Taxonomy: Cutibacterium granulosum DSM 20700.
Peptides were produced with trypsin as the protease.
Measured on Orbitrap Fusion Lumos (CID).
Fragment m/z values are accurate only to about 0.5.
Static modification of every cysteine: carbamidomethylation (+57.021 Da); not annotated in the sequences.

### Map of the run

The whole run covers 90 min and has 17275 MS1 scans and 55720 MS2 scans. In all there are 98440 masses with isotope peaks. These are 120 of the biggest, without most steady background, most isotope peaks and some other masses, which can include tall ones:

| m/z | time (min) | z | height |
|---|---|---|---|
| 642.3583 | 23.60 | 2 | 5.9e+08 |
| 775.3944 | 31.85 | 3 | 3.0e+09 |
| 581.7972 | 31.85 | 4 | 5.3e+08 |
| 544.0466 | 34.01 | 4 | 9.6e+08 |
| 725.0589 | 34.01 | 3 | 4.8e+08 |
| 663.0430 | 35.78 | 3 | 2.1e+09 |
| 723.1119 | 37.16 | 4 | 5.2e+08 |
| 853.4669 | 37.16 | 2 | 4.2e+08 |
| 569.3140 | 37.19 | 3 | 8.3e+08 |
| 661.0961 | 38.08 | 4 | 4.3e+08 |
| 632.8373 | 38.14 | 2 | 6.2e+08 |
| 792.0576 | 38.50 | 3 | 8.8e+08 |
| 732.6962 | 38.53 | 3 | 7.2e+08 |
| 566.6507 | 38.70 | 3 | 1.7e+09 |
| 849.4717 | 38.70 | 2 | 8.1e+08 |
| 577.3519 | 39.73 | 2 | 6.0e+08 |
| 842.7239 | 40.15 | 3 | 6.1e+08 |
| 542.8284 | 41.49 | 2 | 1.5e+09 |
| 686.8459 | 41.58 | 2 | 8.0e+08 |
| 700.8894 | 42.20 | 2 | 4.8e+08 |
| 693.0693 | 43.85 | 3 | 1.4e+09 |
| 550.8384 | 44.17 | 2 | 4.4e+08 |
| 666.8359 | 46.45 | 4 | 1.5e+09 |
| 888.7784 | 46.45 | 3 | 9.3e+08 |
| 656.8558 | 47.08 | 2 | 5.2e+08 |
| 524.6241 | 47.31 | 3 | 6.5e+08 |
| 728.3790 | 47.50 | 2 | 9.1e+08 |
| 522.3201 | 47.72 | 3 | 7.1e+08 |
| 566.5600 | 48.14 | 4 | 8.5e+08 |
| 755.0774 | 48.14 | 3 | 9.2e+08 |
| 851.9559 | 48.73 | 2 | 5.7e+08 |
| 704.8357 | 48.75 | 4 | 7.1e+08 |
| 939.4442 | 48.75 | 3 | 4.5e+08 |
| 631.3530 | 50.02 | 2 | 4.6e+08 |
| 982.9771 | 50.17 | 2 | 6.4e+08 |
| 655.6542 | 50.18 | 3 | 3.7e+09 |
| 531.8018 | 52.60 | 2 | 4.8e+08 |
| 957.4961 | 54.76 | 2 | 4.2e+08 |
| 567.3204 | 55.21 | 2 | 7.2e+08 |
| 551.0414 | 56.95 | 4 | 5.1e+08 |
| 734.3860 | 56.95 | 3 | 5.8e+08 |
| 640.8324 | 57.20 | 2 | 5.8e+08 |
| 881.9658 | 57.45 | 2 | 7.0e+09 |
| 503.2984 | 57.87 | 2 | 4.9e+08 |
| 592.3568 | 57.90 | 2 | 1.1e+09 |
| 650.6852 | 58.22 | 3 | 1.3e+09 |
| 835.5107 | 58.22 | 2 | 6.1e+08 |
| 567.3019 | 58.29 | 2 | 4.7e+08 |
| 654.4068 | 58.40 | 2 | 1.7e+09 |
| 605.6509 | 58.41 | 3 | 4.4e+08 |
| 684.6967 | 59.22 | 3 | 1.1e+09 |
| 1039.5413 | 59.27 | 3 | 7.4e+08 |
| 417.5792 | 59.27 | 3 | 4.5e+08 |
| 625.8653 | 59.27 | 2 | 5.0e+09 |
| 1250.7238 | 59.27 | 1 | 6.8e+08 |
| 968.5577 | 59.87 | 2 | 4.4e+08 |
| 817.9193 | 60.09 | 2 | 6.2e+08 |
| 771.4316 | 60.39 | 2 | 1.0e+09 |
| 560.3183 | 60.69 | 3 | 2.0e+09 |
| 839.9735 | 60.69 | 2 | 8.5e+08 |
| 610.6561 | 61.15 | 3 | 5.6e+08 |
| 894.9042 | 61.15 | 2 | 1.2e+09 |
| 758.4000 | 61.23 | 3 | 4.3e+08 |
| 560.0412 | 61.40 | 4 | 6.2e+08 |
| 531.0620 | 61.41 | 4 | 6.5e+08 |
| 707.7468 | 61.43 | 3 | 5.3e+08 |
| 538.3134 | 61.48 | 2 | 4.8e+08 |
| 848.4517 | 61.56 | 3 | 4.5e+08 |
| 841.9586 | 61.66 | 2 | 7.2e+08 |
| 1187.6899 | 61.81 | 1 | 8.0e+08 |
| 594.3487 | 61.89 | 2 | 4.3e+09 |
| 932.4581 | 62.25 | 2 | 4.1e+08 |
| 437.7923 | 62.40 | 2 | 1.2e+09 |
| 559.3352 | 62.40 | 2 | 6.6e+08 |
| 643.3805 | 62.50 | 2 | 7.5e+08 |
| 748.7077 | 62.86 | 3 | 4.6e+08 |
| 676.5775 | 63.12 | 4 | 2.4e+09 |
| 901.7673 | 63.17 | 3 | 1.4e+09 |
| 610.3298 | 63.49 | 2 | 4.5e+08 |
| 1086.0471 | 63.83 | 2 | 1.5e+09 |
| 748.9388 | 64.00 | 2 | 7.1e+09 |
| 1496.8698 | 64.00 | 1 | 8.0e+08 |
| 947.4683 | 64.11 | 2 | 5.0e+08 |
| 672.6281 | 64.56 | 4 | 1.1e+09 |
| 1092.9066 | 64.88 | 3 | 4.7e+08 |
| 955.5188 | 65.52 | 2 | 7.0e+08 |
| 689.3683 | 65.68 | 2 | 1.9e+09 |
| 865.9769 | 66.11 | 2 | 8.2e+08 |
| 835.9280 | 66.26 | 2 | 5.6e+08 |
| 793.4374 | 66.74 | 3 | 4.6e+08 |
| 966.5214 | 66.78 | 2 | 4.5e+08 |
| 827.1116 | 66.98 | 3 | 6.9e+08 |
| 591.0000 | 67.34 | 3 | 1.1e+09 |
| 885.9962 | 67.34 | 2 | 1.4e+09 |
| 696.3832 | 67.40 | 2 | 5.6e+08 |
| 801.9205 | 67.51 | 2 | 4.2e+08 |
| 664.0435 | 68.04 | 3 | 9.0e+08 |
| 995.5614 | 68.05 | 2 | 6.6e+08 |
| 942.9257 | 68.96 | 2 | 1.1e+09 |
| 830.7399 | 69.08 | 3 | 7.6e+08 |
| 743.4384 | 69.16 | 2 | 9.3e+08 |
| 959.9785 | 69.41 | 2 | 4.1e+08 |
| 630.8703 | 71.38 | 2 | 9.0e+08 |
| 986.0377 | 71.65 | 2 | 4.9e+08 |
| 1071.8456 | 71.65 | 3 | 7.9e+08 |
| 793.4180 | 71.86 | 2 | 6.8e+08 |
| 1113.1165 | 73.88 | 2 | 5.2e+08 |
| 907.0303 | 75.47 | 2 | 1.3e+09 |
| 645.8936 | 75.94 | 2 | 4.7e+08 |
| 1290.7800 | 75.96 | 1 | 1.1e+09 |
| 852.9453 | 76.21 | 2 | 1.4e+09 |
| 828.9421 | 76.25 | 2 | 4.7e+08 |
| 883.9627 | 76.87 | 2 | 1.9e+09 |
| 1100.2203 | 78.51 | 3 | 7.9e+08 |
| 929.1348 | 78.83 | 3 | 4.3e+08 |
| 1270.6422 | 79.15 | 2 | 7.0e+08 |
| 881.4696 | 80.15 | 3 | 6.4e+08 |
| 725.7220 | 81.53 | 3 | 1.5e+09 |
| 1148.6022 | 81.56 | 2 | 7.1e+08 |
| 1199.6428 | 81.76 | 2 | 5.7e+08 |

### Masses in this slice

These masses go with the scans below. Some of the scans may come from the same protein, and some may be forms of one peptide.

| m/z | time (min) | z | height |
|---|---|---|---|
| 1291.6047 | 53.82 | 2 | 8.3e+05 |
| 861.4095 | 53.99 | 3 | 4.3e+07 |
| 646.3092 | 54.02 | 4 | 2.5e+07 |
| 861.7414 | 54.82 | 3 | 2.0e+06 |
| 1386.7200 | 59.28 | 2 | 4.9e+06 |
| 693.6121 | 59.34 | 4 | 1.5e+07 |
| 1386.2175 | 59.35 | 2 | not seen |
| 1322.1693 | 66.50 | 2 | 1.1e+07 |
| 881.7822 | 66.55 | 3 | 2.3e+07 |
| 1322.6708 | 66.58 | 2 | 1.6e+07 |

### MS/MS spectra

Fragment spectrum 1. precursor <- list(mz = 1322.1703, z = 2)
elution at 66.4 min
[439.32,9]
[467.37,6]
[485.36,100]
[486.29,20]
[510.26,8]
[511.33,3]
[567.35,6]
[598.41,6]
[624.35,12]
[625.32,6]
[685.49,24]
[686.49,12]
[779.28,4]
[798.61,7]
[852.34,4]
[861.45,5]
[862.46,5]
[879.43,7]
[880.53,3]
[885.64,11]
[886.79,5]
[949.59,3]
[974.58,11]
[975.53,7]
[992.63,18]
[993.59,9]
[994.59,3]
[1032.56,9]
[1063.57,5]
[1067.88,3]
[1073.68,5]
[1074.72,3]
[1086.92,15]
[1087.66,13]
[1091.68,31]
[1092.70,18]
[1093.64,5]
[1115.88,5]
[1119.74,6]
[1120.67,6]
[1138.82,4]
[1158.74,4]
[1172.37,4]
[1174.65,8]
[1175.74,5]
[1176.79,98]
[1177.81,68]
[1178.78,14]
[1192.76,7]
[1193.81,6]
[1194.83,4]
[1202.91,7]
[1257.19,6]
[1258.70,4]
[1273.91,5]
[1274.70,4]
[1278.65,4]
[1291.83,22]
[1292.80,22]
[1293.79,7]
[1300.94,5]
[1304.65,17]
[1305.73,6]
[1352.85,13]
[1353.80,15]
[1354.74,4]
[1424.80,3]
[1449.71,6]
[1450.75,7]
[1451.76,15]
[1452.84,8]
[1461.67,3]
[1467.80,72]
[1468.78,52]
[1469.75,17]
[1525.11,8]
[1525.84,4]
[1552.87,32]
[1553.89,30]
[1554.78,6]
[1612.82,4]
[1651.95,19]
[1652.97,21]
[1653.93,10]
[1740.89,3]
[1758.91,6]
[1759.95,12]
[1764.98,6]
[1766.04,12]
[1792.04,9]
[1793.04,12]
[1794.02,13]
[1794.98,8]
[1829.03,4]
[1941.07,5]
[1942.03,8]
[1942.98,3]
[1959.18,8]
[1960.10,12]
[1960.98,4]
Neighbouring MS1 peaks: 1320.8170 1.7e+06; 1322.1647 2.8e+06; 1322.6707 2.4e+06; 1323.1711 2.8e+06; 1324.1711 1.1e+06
Peak assignments:
| m/z | ion |
|---|---|
| 485.36 | y5 |
| 598.41 | y6 |
| 685.49 | y7 |
| 798.61 | y8 |
| 885.64 | y9 |
| 1119.74 | y11 |
| 1176.79 | y12 |
| 1291.83 | y13 |
| 1451.76 | y14 |
| 1552.87 | y15 |
| 1651.95 | y16 |
| 1764.98 | y17 |
| 1138.82 | y24++ |
| 439.32 | b4 |
| 510.26 | b5 |
| 567.35 | b6 |
| 624.35 | b7 |
| 879.43 | b10 |
| 992.63 | b11 |
| 1091.68 | b12 |
| 1192.76 | b13 |
| 1352.85 | b14 |
| 1467.80 | b15 |
| 1758.91 | b18 |
| 467.37 | y5-H2O |
| 1158.74 | y12-H2O |
| 861.45 | b10-H2O |
| 974.58 | b11-H2O |
| 1073.68 | b12-H2O |
| 1174.65 | b13-H2O |
| 1449.71 | b15-H2O |
| 1450.75 | b15-NH3 |
| 1740.89 | b18-H2O |
| 1829.03 | b19-NH3 |
| 1941.07 | b20-H2O |
| 1942.03 | b20-NH3 |
| 486.29 | y5 iso1 |
| 511.33 | b5 iso1 |
| 686.49 | y7 iso1 |
| 880.53 | b10 iso1 |
| 886.79 | y9 iso1 |
| 975.53 | b11-H2O iso1 |
| 993.59 | b11 iso1 |
| 1074.72 | b12-H2O iso1 |
| 1092.70 | b12 iso1 |
| 1175.74 | b13-H2O iso1 |
| 1177.81 | y12 iso1 |
| 1193.81 | b13 iso1 |
| 1292.80 | y13 iso1 |
| 1452.84 | y14 iso1 |
| 1468.78 | b15 iso1 |
| 1553.89 | y15 iso1 |
| 1652.97 | y16 iso1 |
| 1942.98 | b20-NH3 iso1 |
Top candidate: MHVAAGGPGTIVTCN[Deamidated]GSFSISIPLAGK
Match confidence: confident
Source protein: DUF2505 domain-containing protein (L860_03615, A0A9X5LUC2)

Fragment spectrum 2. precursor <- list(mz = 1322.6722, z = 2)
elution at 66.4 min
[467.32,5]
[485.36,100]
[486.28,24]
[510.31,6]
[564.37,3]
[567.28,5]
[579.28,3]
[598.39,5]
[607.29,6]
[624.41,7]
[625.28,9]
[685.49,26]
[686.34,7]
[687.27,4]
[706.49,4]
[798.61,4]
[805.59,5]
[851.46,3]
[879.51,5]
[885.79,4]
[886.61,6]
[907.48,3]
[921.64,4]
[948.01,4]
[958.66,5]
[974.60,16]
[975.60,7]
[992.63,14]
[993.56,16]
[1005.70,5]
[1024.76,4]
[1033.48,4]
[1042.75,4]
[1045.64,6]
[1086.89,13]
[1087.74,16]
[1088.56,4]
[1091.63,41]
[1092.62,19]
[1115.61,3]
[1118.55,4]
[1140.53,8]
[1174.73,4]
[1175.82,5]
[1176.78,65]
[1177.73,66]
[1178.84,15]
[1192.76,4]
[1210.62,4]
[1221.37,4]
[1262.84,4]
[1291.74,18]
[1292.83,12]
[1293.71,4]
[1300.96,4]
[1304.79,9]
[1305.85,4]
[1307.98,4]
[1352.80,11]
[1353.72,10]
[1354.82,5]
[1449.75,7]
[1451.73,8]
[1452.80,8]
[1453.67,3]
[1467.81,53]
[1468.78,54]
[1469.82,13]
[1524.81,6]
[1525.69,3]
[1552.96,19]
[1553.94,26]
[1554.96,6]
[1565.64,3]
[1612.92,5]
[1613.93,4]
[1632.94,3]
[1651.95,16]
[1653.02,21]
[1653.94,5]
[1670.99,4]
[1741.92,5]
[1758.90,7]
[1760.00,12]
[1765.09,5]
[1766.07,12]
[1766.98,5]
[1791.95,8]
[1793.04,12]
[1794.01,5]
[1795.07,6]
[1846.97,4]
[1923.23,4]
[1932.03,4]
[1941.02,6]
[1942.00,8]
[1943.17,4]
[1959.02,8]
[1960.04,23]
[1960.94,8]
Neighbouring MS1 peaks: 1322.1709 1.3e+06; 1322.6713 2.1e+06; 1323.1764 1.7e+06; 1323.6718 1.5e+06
Peak assignments:
| m/z | ion |
|---|---|
| 485.36 | y5 |
| 598.39 | y6 |
| 685.49 | y7 |
| 798.61 | y8 |
| 1176.78 | y12 |
| 1291.74 | y13 |
| 1451.73 | y14 |
| 1552.96 | y15 |
| 1651.95 | y16 |
| 1765.09 | y17 |
| 1923.23 | y19 |
| 510.31 | b5 |
| 567.28 | b6 |
| 624.41 | b7 |
| 879.51 | b10 |
| 992.63 | b11 |
| 1091.63 | b12 |
| 1192.76 | b13 |
| 1352.80 | b14 |
| 1467.81 | b15 |
| 1524.81 | b16 |
| 1758.90 | b18 |
| 1959.02 | b20 |
| 467.32 | y5-H2O |
| 974.60 | b11-H2O |
| 1174.73 | b13-H2O |
| 1449.75 | b15-H2O |
| 1741.92 | b18-NH3 |
| 1941.02 | b20-H2O |
| 851.46 | a10 |
| 486.28 | y5 iso1 |
| 686.34 | y7 iso1 |
| 1092.62 | b12 iso1 |
| 1292.83 | y13 iso1 |
| 1353.72 | b14 iso1 |
| 1452.80 | y14 iso1 |
| 1468.78 | b15 iso1 |
| 1525.69 | b16 iso1 |
Top candidate: MHVAAGGPGTIVTCN[Deamidated]GSFSISIPLAGK via the M+1 peak
Match confidence: probable
Source protein: DUF2505 domain-containing protein (L860_03615, A0A9X5LUC2)

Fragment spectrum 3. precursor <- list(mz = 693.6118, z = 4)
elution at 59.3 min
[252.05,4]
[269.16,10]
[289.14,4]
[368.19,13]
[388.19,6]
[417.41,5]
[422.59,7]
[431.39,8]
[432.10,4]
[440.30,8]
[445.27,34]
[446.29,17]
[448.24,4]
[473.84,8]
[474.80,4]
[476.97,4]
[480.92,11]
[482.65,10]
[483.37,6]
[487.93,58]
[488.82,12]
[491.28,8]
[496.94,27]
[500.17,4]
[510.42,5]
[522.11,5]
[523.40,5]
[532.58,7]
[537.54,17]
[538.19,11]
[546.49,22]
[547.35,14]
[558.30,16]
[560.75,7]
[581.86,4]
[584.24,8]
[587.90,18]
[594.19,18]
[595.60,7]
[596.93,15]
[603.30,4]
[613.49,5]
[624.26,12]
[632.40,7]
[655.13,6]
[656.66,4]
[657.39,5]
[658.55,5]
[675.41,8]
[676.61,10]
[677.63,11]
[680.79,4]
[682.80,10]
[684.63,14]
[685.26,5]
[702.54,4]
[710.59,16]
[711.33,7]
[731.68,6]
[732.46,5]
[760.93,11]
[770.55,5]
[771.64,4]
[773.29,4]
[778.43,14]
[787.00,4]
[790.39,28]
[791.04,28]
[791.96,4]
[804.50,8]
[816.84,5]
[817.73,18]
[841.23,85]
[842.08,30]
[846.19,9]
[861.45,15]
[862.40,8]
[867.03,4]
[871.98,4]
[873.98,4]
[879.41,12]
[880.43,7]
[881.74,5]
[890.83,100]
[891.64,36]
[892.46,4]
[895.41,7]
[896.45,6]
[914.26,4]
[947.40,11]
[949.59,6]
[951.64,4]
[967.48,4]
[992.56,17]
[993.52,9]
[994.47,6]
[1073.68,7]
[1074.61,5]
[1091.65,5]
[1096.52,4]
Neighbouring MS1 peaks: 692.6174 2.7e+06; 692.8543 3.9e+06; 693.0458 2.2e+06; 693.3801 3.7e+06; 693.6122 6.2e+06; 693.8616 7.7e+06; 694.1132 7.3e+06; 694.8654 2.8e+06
Compared with scan 1, the neutral mass is about 128.09 Da heavier. The peaks in common include scan 1's b5, b7, b10, b11 and b12. Moved by the same mass: that scan's y5 to 613.49 (y6 here).
Peak assignments:
| m/z | ion |
|---|---|
| 613.49 | y6 |
| 710.59 | y14++ |
| 790.39 | y15++ |
| 841.23 | y16++ |
| 890.83 | y17++ |
| 594.19 | y17+++ |
| 947.40 | y18++ |
| 684.63 | y20+++ |
| 269.16 | b2 |
| 368.19 | b3 |
| 510.42 | b5 |
| 624.26 | b7 |
| 778.43 | b9 |
| 879.41 | b10 |
| 440.30 | b10++ |
| 992.56 | b11 |
| 496.94 | b11++ |
| 1091.65 | b12 |
| 546.49 | b12++ |
| 596.93 | b13++ |
| 861.45 | b10-H2O |
| 862.40 | b10-H2O iso1 |
| 880.43 | b10 iso1 |
| 993.52 | b11 iso1 |
Top candidate: MHVAAGGPGTIVTCN[Deamidated]GSFSISIPLAGKK
Match confidence: likely
Source protein: DUF2505 domain-containing protein (L860_03615, A0A9X5LUC2), if the peptide is right

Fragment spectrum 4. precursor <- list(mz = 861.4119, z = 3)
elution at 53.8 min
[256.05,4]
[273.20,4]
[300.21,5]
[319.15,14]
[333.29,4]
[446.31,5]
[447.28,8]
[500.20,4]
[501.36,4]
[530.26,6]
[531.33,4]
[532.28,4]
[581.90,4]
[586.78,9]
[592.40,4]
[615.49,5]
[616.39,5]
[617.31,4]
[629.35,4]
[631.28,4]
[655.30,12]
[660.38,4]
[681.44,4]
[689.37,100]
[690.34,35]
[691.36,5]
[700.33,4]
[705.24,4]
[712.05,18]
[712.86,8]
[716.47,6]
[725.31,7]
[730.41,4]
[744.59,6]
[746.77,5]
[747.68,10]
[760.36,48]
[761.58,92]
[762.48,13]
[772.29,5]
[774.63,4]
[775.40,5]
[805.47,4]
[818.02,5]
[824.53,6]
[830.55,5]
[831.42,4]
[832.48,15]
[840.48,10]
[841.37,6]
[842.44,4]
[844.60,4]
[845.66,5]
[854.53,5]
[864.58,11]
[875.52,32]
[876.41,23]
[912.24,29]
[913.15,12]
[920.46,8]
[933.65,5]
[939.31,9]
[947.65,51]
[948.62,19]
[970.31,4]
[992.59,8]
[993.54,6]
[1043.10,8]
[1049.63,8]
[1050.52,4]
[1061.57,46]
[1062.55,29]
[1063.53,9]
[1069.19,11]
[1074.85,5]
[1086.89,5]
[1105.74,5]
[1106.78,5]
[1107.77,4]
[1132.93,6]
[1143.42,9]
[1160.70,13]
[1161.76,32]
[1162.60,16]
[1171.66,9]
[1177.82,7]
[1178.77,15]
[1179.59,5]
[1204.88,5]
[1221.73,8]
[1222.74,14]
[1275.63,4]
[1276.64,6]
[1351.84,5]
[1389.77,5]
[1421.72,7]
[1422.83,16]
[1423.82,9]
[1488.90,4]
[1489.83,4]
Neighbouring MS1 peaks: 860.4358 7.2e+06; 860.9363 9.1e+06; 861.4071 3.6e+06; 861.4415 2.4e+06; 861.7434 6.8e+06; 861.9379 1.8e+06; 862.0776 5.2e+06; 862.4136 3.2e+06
Peak assignments:
| m/z | ion |
|---|---|
| 319.15 | y3 |
| 592.40 | y6 |
| 689.37 | y7 |
| 760.36 | y8 |
| 875.52 | y9 |
| 1061.57 | y10 |
| 1160.70 | y11 |
| 1161.76 | y21++ |
| 447.28 | b4 |
| 920.46 | b8 |
| 655.30 | b11++ |
| 1422.83 | b12 |
| 712.05 | b12++ |
| 761.58 | b13++ |
| 854.53 | b14++ |
| 912.24 | b15++ |
| 947.65 | b16++ |
| 1204.88 | b22++ |
| 300.21 | b3-H2O |
| 690.34 | y7 iso1 |
| 1062.55 | y10 iso1 |
| 1423.82 | b12 iso1 |
Top candidate: FIGETLQMHHDLVWDAPASDGSR
Match confidence: confident
Source protein: DUF2505 domain-containing protein (L860_03615, A0A9X5LUC2)

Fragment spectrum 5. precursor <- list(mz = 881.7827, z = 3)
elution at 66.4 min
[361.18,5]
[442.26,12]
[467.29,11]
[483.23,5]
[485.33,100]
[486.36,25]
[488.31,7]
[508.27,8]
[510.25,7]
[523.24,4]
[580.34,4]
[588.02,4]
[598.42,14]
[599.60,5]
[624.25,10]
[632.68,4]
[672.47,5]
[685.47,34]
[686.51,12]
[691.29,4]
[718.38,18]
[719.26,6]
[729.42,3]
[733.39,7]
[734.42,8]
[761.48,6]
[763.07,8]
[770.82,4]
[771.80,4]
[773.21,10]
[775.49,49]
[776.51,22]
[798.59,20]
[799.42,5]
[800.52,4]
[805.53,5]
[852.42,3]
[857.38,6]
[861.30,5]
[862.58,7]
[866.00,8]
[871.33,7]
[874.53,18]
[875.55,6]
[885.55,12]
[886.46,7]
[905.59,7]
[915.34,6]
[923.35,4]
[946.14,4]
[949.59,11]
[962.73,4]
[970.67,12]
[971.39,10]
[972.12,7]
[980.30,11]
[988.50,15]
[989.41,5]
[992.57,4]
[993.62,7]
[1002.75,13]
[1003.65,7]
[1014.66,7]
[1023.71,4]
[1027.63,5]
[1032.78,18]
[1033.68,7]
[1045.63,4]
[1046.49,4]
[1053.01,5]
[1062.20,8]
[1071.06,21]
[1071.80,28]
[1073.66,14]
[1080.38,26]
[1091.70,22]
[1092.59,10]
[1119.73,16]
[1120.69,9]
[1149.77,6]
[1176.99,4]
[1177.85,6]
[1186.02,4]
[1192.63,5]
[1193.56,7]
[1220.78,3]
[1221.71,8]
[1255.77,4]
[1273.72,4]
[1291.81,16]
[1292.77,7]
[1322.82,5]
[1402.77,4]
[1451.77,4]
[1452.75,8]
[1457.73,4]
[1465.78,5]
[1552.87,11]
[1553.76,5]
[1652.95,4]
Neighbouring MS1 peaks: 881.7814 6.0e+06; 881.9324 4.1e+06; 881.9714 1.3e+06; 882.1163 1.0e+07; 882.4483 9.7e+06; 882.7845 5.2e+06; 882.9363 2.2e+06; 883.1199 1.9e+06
The same neutral mass as scan 1, at another charge and at about the same time. The peaks in common include scan 1's y6, y7, y8, y9, y11, y13, y14 and y15.
Peak assignments:
| m/z | ion |
|---|---|
| 485.33 | y5 |
| 598.42 | y6 |
| 685.47 | y7 |
| 798.59 | y8 |
| 885.55 | y9 |
| 1032.78 | y10 |
| 1119.73 | y11 |
| 1291.81 | y13 |
| 1451.77 | y14 |
| 1552.87 | y15 |
| 510.25 | b5 |
| 624.25 | b7 |
| 992.57 | b11 |
| 1091.70 | b12 |
| 1192.63 | b13 |
| 734.42 | b15++ |
| 763.07 | b16++ |
| 980.30 | b20++ |
| 1023.71 | b21++ |
| 1080.38 | b22++ |
| 1220.78 | b25++ |
| 467.29 | y5-H2O |
| 1073.66 | b12-H2O |
| 1071.06 | b22-H2O++ |
| 971.39 | b20-H2O++ or b20-NH3++ |
| 486.36 | y5 iso1 |
| 599.60 | y6 iso1 |
| 686.51 | y7 iso1 |
| 799.42 | y8 iso1 |
| 886.46 | y9 iso1 |
| 1033.68 | y10 iso1 |
| 1092.59 | b12 iso1 |
| 1120.69 | y11 iso1 |
| 1292.77 | y13 iso1 |
| 1553.76 | y15 iso1 |
Top candidate: MHVAAGGPGTIVTCN[Deamidated]GSFSISIPLAGK
Match confidence: probable
Source protein: DUF2505 domain-containing protein (L860_03615, A0A9X5LUC2)

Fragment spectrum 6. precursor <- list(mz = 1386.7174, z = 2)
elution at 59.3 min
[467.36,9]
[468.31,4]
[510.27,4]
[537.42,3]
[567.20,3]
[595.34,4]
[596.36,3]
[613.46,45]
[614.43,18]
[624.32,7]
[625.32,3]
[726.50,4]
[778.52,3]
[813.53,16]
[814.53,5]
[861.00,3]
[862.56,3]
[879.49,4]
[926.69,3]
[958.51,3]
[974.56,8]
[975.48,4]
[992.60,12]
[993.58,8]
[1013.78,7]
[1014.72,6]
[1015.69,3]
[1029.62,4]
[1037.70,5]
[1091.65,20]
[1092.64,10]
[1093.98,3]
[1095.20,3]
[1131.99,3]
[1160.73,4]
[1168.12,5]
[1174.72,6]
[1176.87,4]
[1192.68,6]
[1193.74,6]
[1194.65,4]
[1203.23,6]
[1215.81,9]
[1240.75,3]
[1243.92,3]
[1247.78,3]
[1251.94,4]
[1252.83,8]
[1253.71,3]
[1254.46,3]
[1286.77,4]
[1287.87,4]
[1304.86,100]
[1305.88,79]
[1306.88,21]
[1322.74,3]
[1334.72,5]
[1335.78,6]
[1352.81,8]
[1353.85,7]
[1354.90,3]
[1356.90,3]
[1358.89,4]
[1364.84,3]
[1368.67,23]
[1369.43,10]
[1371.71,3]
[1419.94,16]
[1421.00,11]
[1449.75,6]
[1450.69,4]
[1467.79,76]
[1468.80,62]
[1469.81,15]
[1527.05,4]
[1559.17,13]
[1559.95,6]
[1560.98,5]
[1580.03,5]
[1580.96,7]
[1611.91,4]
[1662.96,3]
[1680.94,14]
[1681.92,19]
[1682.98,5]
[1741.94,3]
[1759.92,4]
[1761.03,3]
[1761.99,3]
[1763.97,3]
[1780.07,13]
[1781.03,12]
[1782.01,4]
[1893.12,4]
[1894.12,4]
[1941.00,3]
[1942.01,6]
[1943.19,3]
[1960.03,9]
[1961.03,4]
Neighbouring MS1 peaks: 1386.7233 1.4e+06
Peak assignments:
| m/z | ion |
|---|---|
| 613.46 | y6 |
| 726.50 | y7 |
| 813.53 | y8 |
| 926.69 | y9 |
| 1013.78 | y10 |
| 1160.73 | y11 |
| 1247.78 | y12 |
| 1304.86 | y13 |
| 1419.94 | y14 |
| 1580.03 | y15 |
| 1680.94 | y16 |
| 1780.07 | y17 |
| 1893.12 | y18 |
| 510.27 | b5 |
| 624.32 | b7 |
| 778.52 | b9 |
| 879.49 | b10 |
| 992.60 | b11 |
| 1091.65 | b12 |
| 1192.68 | b13 |
| 1352.81 | b14 |
| 1467.79 | b15 |
| 1611.91 | b17 |
| 1286.77 | y13-H2O |
| 1287.87 | y13-NH3 |
| 1662.96 | y16-H2O |
| 974.56 | b11-H2O |
| 1174.72 | b13-H2O |
| 1334.72 | b14-H2O |
| 1449.75 | b15-H2O |
| 1741.94 | b18-NH3 |
| 1941.00 | b20-H2O |
| 1942.01 | b20-NH3 |
| 614.43 | y6 iso1 |
| 625.32 | b7 iso1 |
| 814.53 | y8 iso1 |
| 975.48 | b11-H2O iso1 |
| 993.58 | b11 iso1 |
| 1092.64 | b12 iso1 |
| 1193.74 | b13 iso1 |
| 1305.88 | y13 iso1 |
| 1353.85 | b14 iso1 |
| 1421.00 | y14 iso1 |
| 1468.80 | b15 iso1 |
| 1781.03 | y17 iso1 |
| 1894.12 | y18 iso1 |
| 1943.19 | b20-NH3 iso1 |
Top candidate: MHVAAGGPGTIVTCN[Deamidated]GSFSISIPLAGKK via the M+1 peak
Match confidence: probable
Source protein: DUF2505 domain-containing protein (L860_03615, A0A9X5LUC2)

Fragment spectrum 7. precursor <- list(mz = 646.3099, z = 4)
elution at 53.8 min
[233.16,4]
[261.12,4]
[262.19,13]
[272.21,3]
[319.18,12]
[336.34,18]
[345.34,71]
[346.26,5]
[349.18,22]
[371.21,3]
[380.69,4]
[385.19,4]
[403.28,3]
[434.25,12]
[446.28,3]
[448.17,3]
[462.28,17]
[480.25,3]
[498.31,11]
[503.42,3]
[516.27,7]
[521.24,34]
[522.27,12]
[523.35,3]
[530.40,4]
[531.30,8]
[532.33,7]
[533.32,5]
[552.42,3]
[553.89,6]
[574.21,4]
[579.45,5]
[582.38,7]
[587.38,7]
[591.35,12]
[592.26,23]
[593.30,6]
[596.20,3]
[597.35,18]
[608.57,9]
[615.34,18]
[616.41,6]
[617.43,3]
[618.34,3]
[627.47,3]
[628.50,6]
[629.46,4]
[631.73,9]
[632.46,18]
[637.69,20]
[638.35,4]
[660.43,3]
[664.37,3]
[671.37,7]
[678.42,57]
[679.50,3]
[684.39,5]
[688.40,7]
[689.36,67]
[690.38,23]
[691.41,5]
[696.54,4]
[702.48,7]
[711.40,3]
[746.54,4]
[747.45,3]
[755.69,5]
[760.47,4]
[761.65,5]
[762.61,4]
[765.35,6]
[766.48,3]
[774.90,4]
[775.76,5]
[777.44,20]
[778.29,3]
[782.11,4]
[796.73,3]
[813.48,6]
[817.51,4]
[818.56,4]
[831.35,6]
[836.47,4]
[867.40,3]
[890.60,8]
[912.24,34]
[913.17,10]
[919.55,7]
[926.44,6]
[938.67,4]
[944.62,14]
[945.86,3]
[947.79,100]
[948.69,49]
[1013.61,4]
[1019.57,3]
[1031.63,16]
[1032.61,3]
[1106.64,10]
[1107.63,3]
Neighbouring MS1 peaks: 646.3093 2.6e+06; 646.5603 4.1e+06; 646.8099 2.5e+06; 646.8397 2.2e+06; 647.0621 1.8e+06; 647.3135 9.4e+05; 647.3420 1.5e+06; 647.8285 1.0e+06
The same neutral mass as scan 4, in a different charge state and at about the same time. Recurring here: scan 4's b15++, b16++, y3, y6, y7 and y8.
Peak assignments:
| m/z | ion |
|---|---|
| 262.19 | y2 |
| 319.18 | y3 |
| 434.25 | y4 |
| 521.24 | y5 |
| 592.26 | y6 |
| 689.36 | y7 |
| 345.34 | y7++ |
| 760.47 | y8 |
| 637.69 | y12++ |
| 912.24 | b15++ |
| 608.57 | b15+++ |
| 947.79 | b16++ |
| 1031.63 | b18++ |
| 671.37 | y7-H2O |
| 233.16 | a2 |
| 522.27 | y5 iso1 |
| 593.30 | y6 iso1 |
| 690.38 | y7 iso1 |
Top candidate: FIGETLQMHHDLVWDAPASDGSR
Match confidence: confident
Source protein: DUF2505 domain-containing protein (L860_03615, A0A9X5LUC2)

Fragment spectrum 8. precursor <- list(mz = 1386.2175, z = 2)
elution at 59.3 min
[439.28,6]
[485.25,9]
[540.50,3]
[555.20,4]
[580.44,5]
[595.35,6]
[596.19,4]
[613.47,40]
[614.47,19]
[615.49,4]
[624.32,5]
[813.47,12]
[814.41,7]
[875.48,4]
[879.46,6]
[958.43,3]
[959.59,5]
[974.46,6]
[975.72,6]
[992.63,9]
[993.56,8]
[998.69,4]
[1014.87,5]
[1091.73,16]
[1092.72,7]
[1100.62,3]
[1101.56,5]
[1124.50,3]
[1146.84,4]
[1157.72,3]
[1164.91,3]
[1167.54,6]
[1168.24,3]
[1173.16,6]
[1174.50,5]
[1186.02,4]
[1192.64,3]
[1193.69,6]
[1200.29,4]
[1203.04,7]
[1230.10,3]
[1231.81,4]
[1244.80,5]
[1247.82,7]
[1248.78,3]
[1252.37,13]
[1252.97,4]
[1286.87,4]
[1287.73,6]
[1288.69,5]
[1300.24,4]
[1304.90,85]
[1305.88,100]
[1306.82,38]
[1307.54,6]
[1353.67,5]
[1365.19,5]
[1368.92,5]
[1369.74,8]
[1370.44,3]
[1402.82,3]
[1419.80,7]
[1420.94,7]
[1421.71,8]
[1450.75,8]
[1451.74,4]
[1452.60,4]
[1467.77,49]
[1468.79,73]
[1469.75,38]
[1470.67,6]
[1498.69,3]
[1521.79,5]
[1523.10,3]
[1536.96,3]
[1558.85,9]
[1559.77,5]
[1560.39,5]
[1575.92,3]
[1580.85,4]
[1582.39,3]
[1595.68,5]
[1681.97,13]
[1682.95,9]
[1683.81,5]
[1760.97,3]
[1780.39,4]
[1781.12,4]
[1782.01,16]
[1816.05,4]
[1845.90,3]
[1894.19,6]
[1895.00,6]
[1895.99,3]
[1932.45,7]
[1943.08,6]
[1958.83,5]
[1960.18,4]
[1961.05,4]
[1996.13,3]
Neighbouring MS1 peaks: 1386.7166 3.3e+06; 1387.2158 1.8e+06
Against scan 5, the neutral mass is about 128.09 Da heavier. Shared peaks include that scan's b7, b11, b12 and b13. Moved by the same mass: scan 5's y5 to 613.47 (y6 here), y7 to 813.47 (y8 here), y11 to 1247.82 (y12 here), y13 to 1419.80 (y14 here).
Peak assignments:
| m/z | ion |
|---|---|
| 613.47 | y6 |
| 813.47 | y8 |
| 1247.82 | y12 |
| 1304.90 | y13 |
| 1419.80 | y14 |
| 1252.37 | y26++ |
| 439.28 | b4 |
| 624.32 | b7 |
| 879.46 | b10 |
| 992.63 | b11 |
| 1091.73 | b12 |
| 1192.64 | b13 |
| 1467.77 | b15 |
| 1845.90 | b19 |
| 1286.87 | y13-H2O |
| 1287.73 | y13-NH3 |
| 1402.82 | y14-NH3 |
| 1450.75 | b15-NH3 |
| 614.47 | y6 iso1 |
| 814.41 | y8 iso1 |
| 1092.72 | b12 iso1 |
| 1248.78 | y12 iso1 |
| 1288.69 | y13-NH3 iso1 |
| 1420.94 | y14 iso1 |
| 1451.74 | b15-NH3 iso1 |
Top candidate: MHVAAGGPGTIVTCN[Deamidated]GSFSISIPLAGKK
Match confidence: confident
Source protein: DUF2505 domain-containing protein (L860_03615, A0A9X5LUC2)

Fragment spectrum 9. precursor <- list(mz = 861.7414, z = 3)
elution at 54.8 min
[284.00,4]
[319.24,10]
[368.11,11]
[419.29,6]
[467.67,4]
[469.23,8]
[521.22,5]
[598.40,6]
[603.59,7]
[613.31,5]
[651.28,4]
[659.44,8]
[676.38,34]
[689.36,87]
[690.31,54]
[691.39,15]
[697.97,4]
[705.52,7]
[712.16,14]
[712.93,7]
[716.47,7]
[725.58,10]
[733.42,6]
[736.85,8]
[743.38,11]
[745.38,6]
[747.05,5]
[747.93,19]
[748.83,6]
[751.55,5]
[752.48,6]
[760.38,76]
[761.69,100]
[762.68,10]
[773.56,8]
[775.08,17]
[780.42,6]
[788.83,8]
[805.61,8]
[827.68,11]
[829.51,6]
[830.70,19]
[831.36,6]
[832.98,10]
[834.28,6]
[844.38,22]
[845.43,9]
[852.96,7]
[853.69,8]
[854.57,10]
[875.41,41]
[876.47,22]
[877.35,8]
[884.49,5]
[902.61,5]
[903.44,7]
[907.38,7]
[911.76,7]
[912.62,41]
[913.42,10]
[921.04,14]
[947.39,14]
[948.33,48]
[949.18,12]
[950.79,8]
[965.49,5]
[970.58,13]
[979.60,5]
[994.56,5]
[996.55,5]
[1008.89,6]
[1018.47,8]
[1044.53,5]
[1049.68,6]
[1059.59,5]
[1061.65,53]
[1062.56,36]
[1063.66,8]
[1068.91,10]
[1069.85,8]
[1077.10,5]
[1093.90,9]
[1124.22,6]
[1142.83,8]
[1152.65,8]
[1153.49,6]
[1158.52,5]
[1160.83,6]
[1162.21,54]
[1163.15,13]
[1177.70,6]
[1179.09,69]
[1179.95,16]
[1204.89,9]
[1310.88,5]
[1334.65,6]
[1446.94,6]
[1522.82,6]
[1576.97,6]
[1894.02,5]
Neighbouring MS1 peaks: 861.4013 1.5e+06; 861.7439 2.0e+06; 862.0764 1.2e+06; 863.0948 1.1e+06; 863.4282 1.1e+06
Against scan 4, this peptide measures about 0.99 Da heavier. Recurring here: that scan's b15++, b22++, y3, y7, y8, y9, y10 and y21++.
Peak assignments:
| m/z | ion |
|---|---|
| 319.24 | y3 |
| 521.22 | y5 |
| 689.36 | y7 |
| 760.38 | y8 |
| 875.41 | y9 |
| 1061.65 | y10 |
| 1018.47 | y18++ |
| 1068.91 | y19++ |
| 1162.21 | y21++ |
| 598.40 | b10++ |
| 712.16 | b12++ |
| 1522.82 | b13 |
| 761.69 | b13++ |
| 912.62 | b15++ |
| 948.33 | b16++ |
| 996.55 | b17++ |
| 1204.89 | b22++ |
| 743.38 | y8-NH3 |
| 1044.53 | y10-NH3 |
| 1152.65 | b21-H2O++ |
| 419.29 | a4 |
| 775.08 | y21+++ or b21+++ |
| 876.47 | y9 iso1 |
| 1062.56 | y10 iso1 |
Top candidate: FIGETLQ[Deamidated]MHHDLVWDAPASDGSR
Match confidence: probable
Source protein: DUF2505 domain-containing protein (L860_03615, A0A9X5LUC2)

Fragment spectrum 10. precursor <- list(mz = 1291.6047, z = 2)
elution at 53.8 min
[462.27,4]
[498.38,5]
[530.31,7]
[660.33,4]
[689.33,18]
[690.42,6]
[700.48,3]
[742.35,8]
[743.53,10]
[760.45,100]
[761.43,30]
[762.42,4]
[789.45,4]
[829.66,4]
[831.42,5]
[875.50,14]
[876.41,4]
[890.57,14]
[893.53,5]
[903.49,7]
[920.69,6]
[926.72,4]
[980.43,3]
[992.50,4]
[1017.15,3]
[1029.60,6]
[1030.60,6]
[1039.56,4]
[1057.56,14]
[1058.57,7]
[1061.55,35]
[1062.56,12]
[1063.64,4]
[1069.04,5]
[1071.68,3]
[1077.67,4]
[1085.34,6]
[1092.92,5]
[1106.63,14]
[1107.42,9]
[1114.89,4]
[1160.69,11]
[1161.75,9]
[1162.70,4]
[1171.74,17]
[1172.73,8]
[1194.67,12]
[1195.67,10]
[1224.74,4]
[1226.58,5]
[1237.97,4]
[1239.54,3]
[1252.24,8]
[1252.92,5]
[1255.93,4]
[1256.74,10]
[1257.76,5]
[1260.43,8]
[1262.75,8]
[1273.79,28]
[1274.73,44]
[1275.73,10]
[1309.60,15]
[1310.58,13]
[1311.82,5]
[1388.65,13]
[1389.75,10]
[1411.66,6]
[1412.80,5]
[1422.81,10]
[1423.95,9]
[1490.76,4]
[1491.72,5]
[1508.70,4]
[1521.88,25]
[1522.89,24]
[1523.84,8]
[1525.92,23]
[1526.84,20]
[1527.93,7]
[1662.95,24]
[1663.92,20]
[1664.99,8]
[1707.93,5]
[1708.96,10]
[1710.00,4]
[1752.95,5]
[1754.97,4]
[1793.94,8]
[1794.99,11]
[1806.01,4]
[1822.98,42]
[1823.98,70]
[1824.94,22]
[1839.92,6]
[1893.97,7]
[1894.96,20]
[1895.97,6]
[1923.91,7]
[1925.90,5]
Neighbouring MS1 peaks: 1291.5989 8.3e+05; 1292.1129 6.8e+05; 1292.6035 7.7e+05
The same neutral mass as scan 4, in a different charge state and at about the same time. Recurring here: that scan's b8, b12, y7, y8, y9, y10 and y11.
Peak assignments:
| m/z | ion |
|---|---|
| 689.33 | y7 |
| 760.45 | y8 |
| 875.50 | y9 |
| 1061.55 | y10 |
| 1160.69 | y11 |
| 1273.79 | y12 |
| 1388.65 | y13 |
| 1525.92 | y14 |
| 1662.95 | y15 |
| 1793.94 | y16 |
| 789.45 | b7 |
| 920.69 | b8 |
| 1057.56 | b9 |
| 1194.67 | b10 |
| 1309.60 | b11 |
| 1422.81 | b12 |
| 1521.88 | b13 |
| 1707.93 | b14 |
| 1822.98 | b15 |
| 1893.97 | b16 |
| 742.35 | y8-H2O |
| 1256.74 | y12-NH3 |
| 1508.70 | y14-NH3 |
| 530.31 | b5-H2O |
| 903.49 | b8-NH3 |
| 1039.56 | b9-H2O |
| 1806.01 | b15-NH3 |
| 1029.60 | a9 |
| 1794.99 | a15 |
| 690.42 | y7 iso1 |
| 761.43 | y8 iso1 |
| 876.41 | y9 iso1 |
| 1058.57 | b9 iso1 |
| 1062.56 | y10 iso1 |
| 1195.67 | b10 iso1 |
| 1257.76 | y12-NH3 iso1 |
| 1310.58 | b11 iso1 |
| 1389.75 | y13 iso1 |
| 1423.95 | b12 iso1 |
| 1522.89 | b13 iso1 |
| 1526.84 | y14 iso1 |
| 1663.92 | y15 iso1 |
Top candidate: FIGETLQMHHDLVWDAPASDGSR
Match confidence: confident
Source protein: DUF2505 domain-containing protein (L860_03615, A0A9X5LUC2)

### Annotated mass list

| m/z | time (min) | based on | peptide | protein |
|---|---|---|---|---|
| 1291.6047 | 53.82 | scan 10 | FIGETLQMHHDLVWDAPASDGSR | DUF2505 domain-containing protein (A0A9X5LUC2) |
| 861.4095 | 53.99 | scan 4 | FIGETLQMHHDLVWDAPASDGSR | DUF2505 domain-containing protein (A0A9X5LUC2) |
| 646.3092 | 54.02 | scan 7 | FIGETLQMHHDLVWDAPASDGSR | DUF2505 domain-containing protein (A0A9X5LUC2) |
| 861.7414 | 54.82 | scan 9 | FIGETLQ[Deamidated]MHHDLVWDAPASDGSR | DUF2505 domain-containing protein (A0A9X5LUC2) |
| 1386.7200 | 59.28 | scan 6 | MHVAAGGPGTIVTCN[Deamidated]GSFSISIPLAGKK via the M+1 peak | DUF2505 domain-containing protein (A0A9X5LUC2) |
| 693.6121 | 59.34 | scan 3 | MHVAAGGPGTIVTCN[Deamidated]GSFSISIPLAGKK (uncertain) | DUF2505 domain-containing protein (A0A9X5LUC2), if the peptide is right |
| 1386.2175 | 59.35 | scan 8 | MHVAAGGPGTIVTCN[Deamidated]GSFSISIPLAGKK | DUF2505 domain-containing protein (A0A9X5LUC2) |
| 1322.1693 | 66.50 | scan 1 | MHVAAGGPGTIVTCN[Deamidated]GSFSISIPLAGK | DUF2505 domain-containing protein (A0A9X5LUC2) |
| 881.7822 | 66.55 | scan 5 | MHVAAGGPGTIVTCN[Deamidated]GSFSISIPLAGK | DUF2505 domain-containing protein (A0A9X5LUC2) |
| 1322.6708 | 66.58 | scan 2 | MHVAAGGPGTIVTCN[Deamidated]GSFSISIPLAGK via the M+1 peak | DUF2505 domain-containing protein (A0A9X5LUC2) |

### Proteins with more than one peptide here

- Scans 1, 2, 4, 5, 6, 7, 8, 9 and 10: 3 peptides of DUF2505 domain-containing protein (L860_03615, A0A9X5LUC2). These scans cover residues 62-84 and 103-130 of its 157 residues. Scan 3 may belong here too.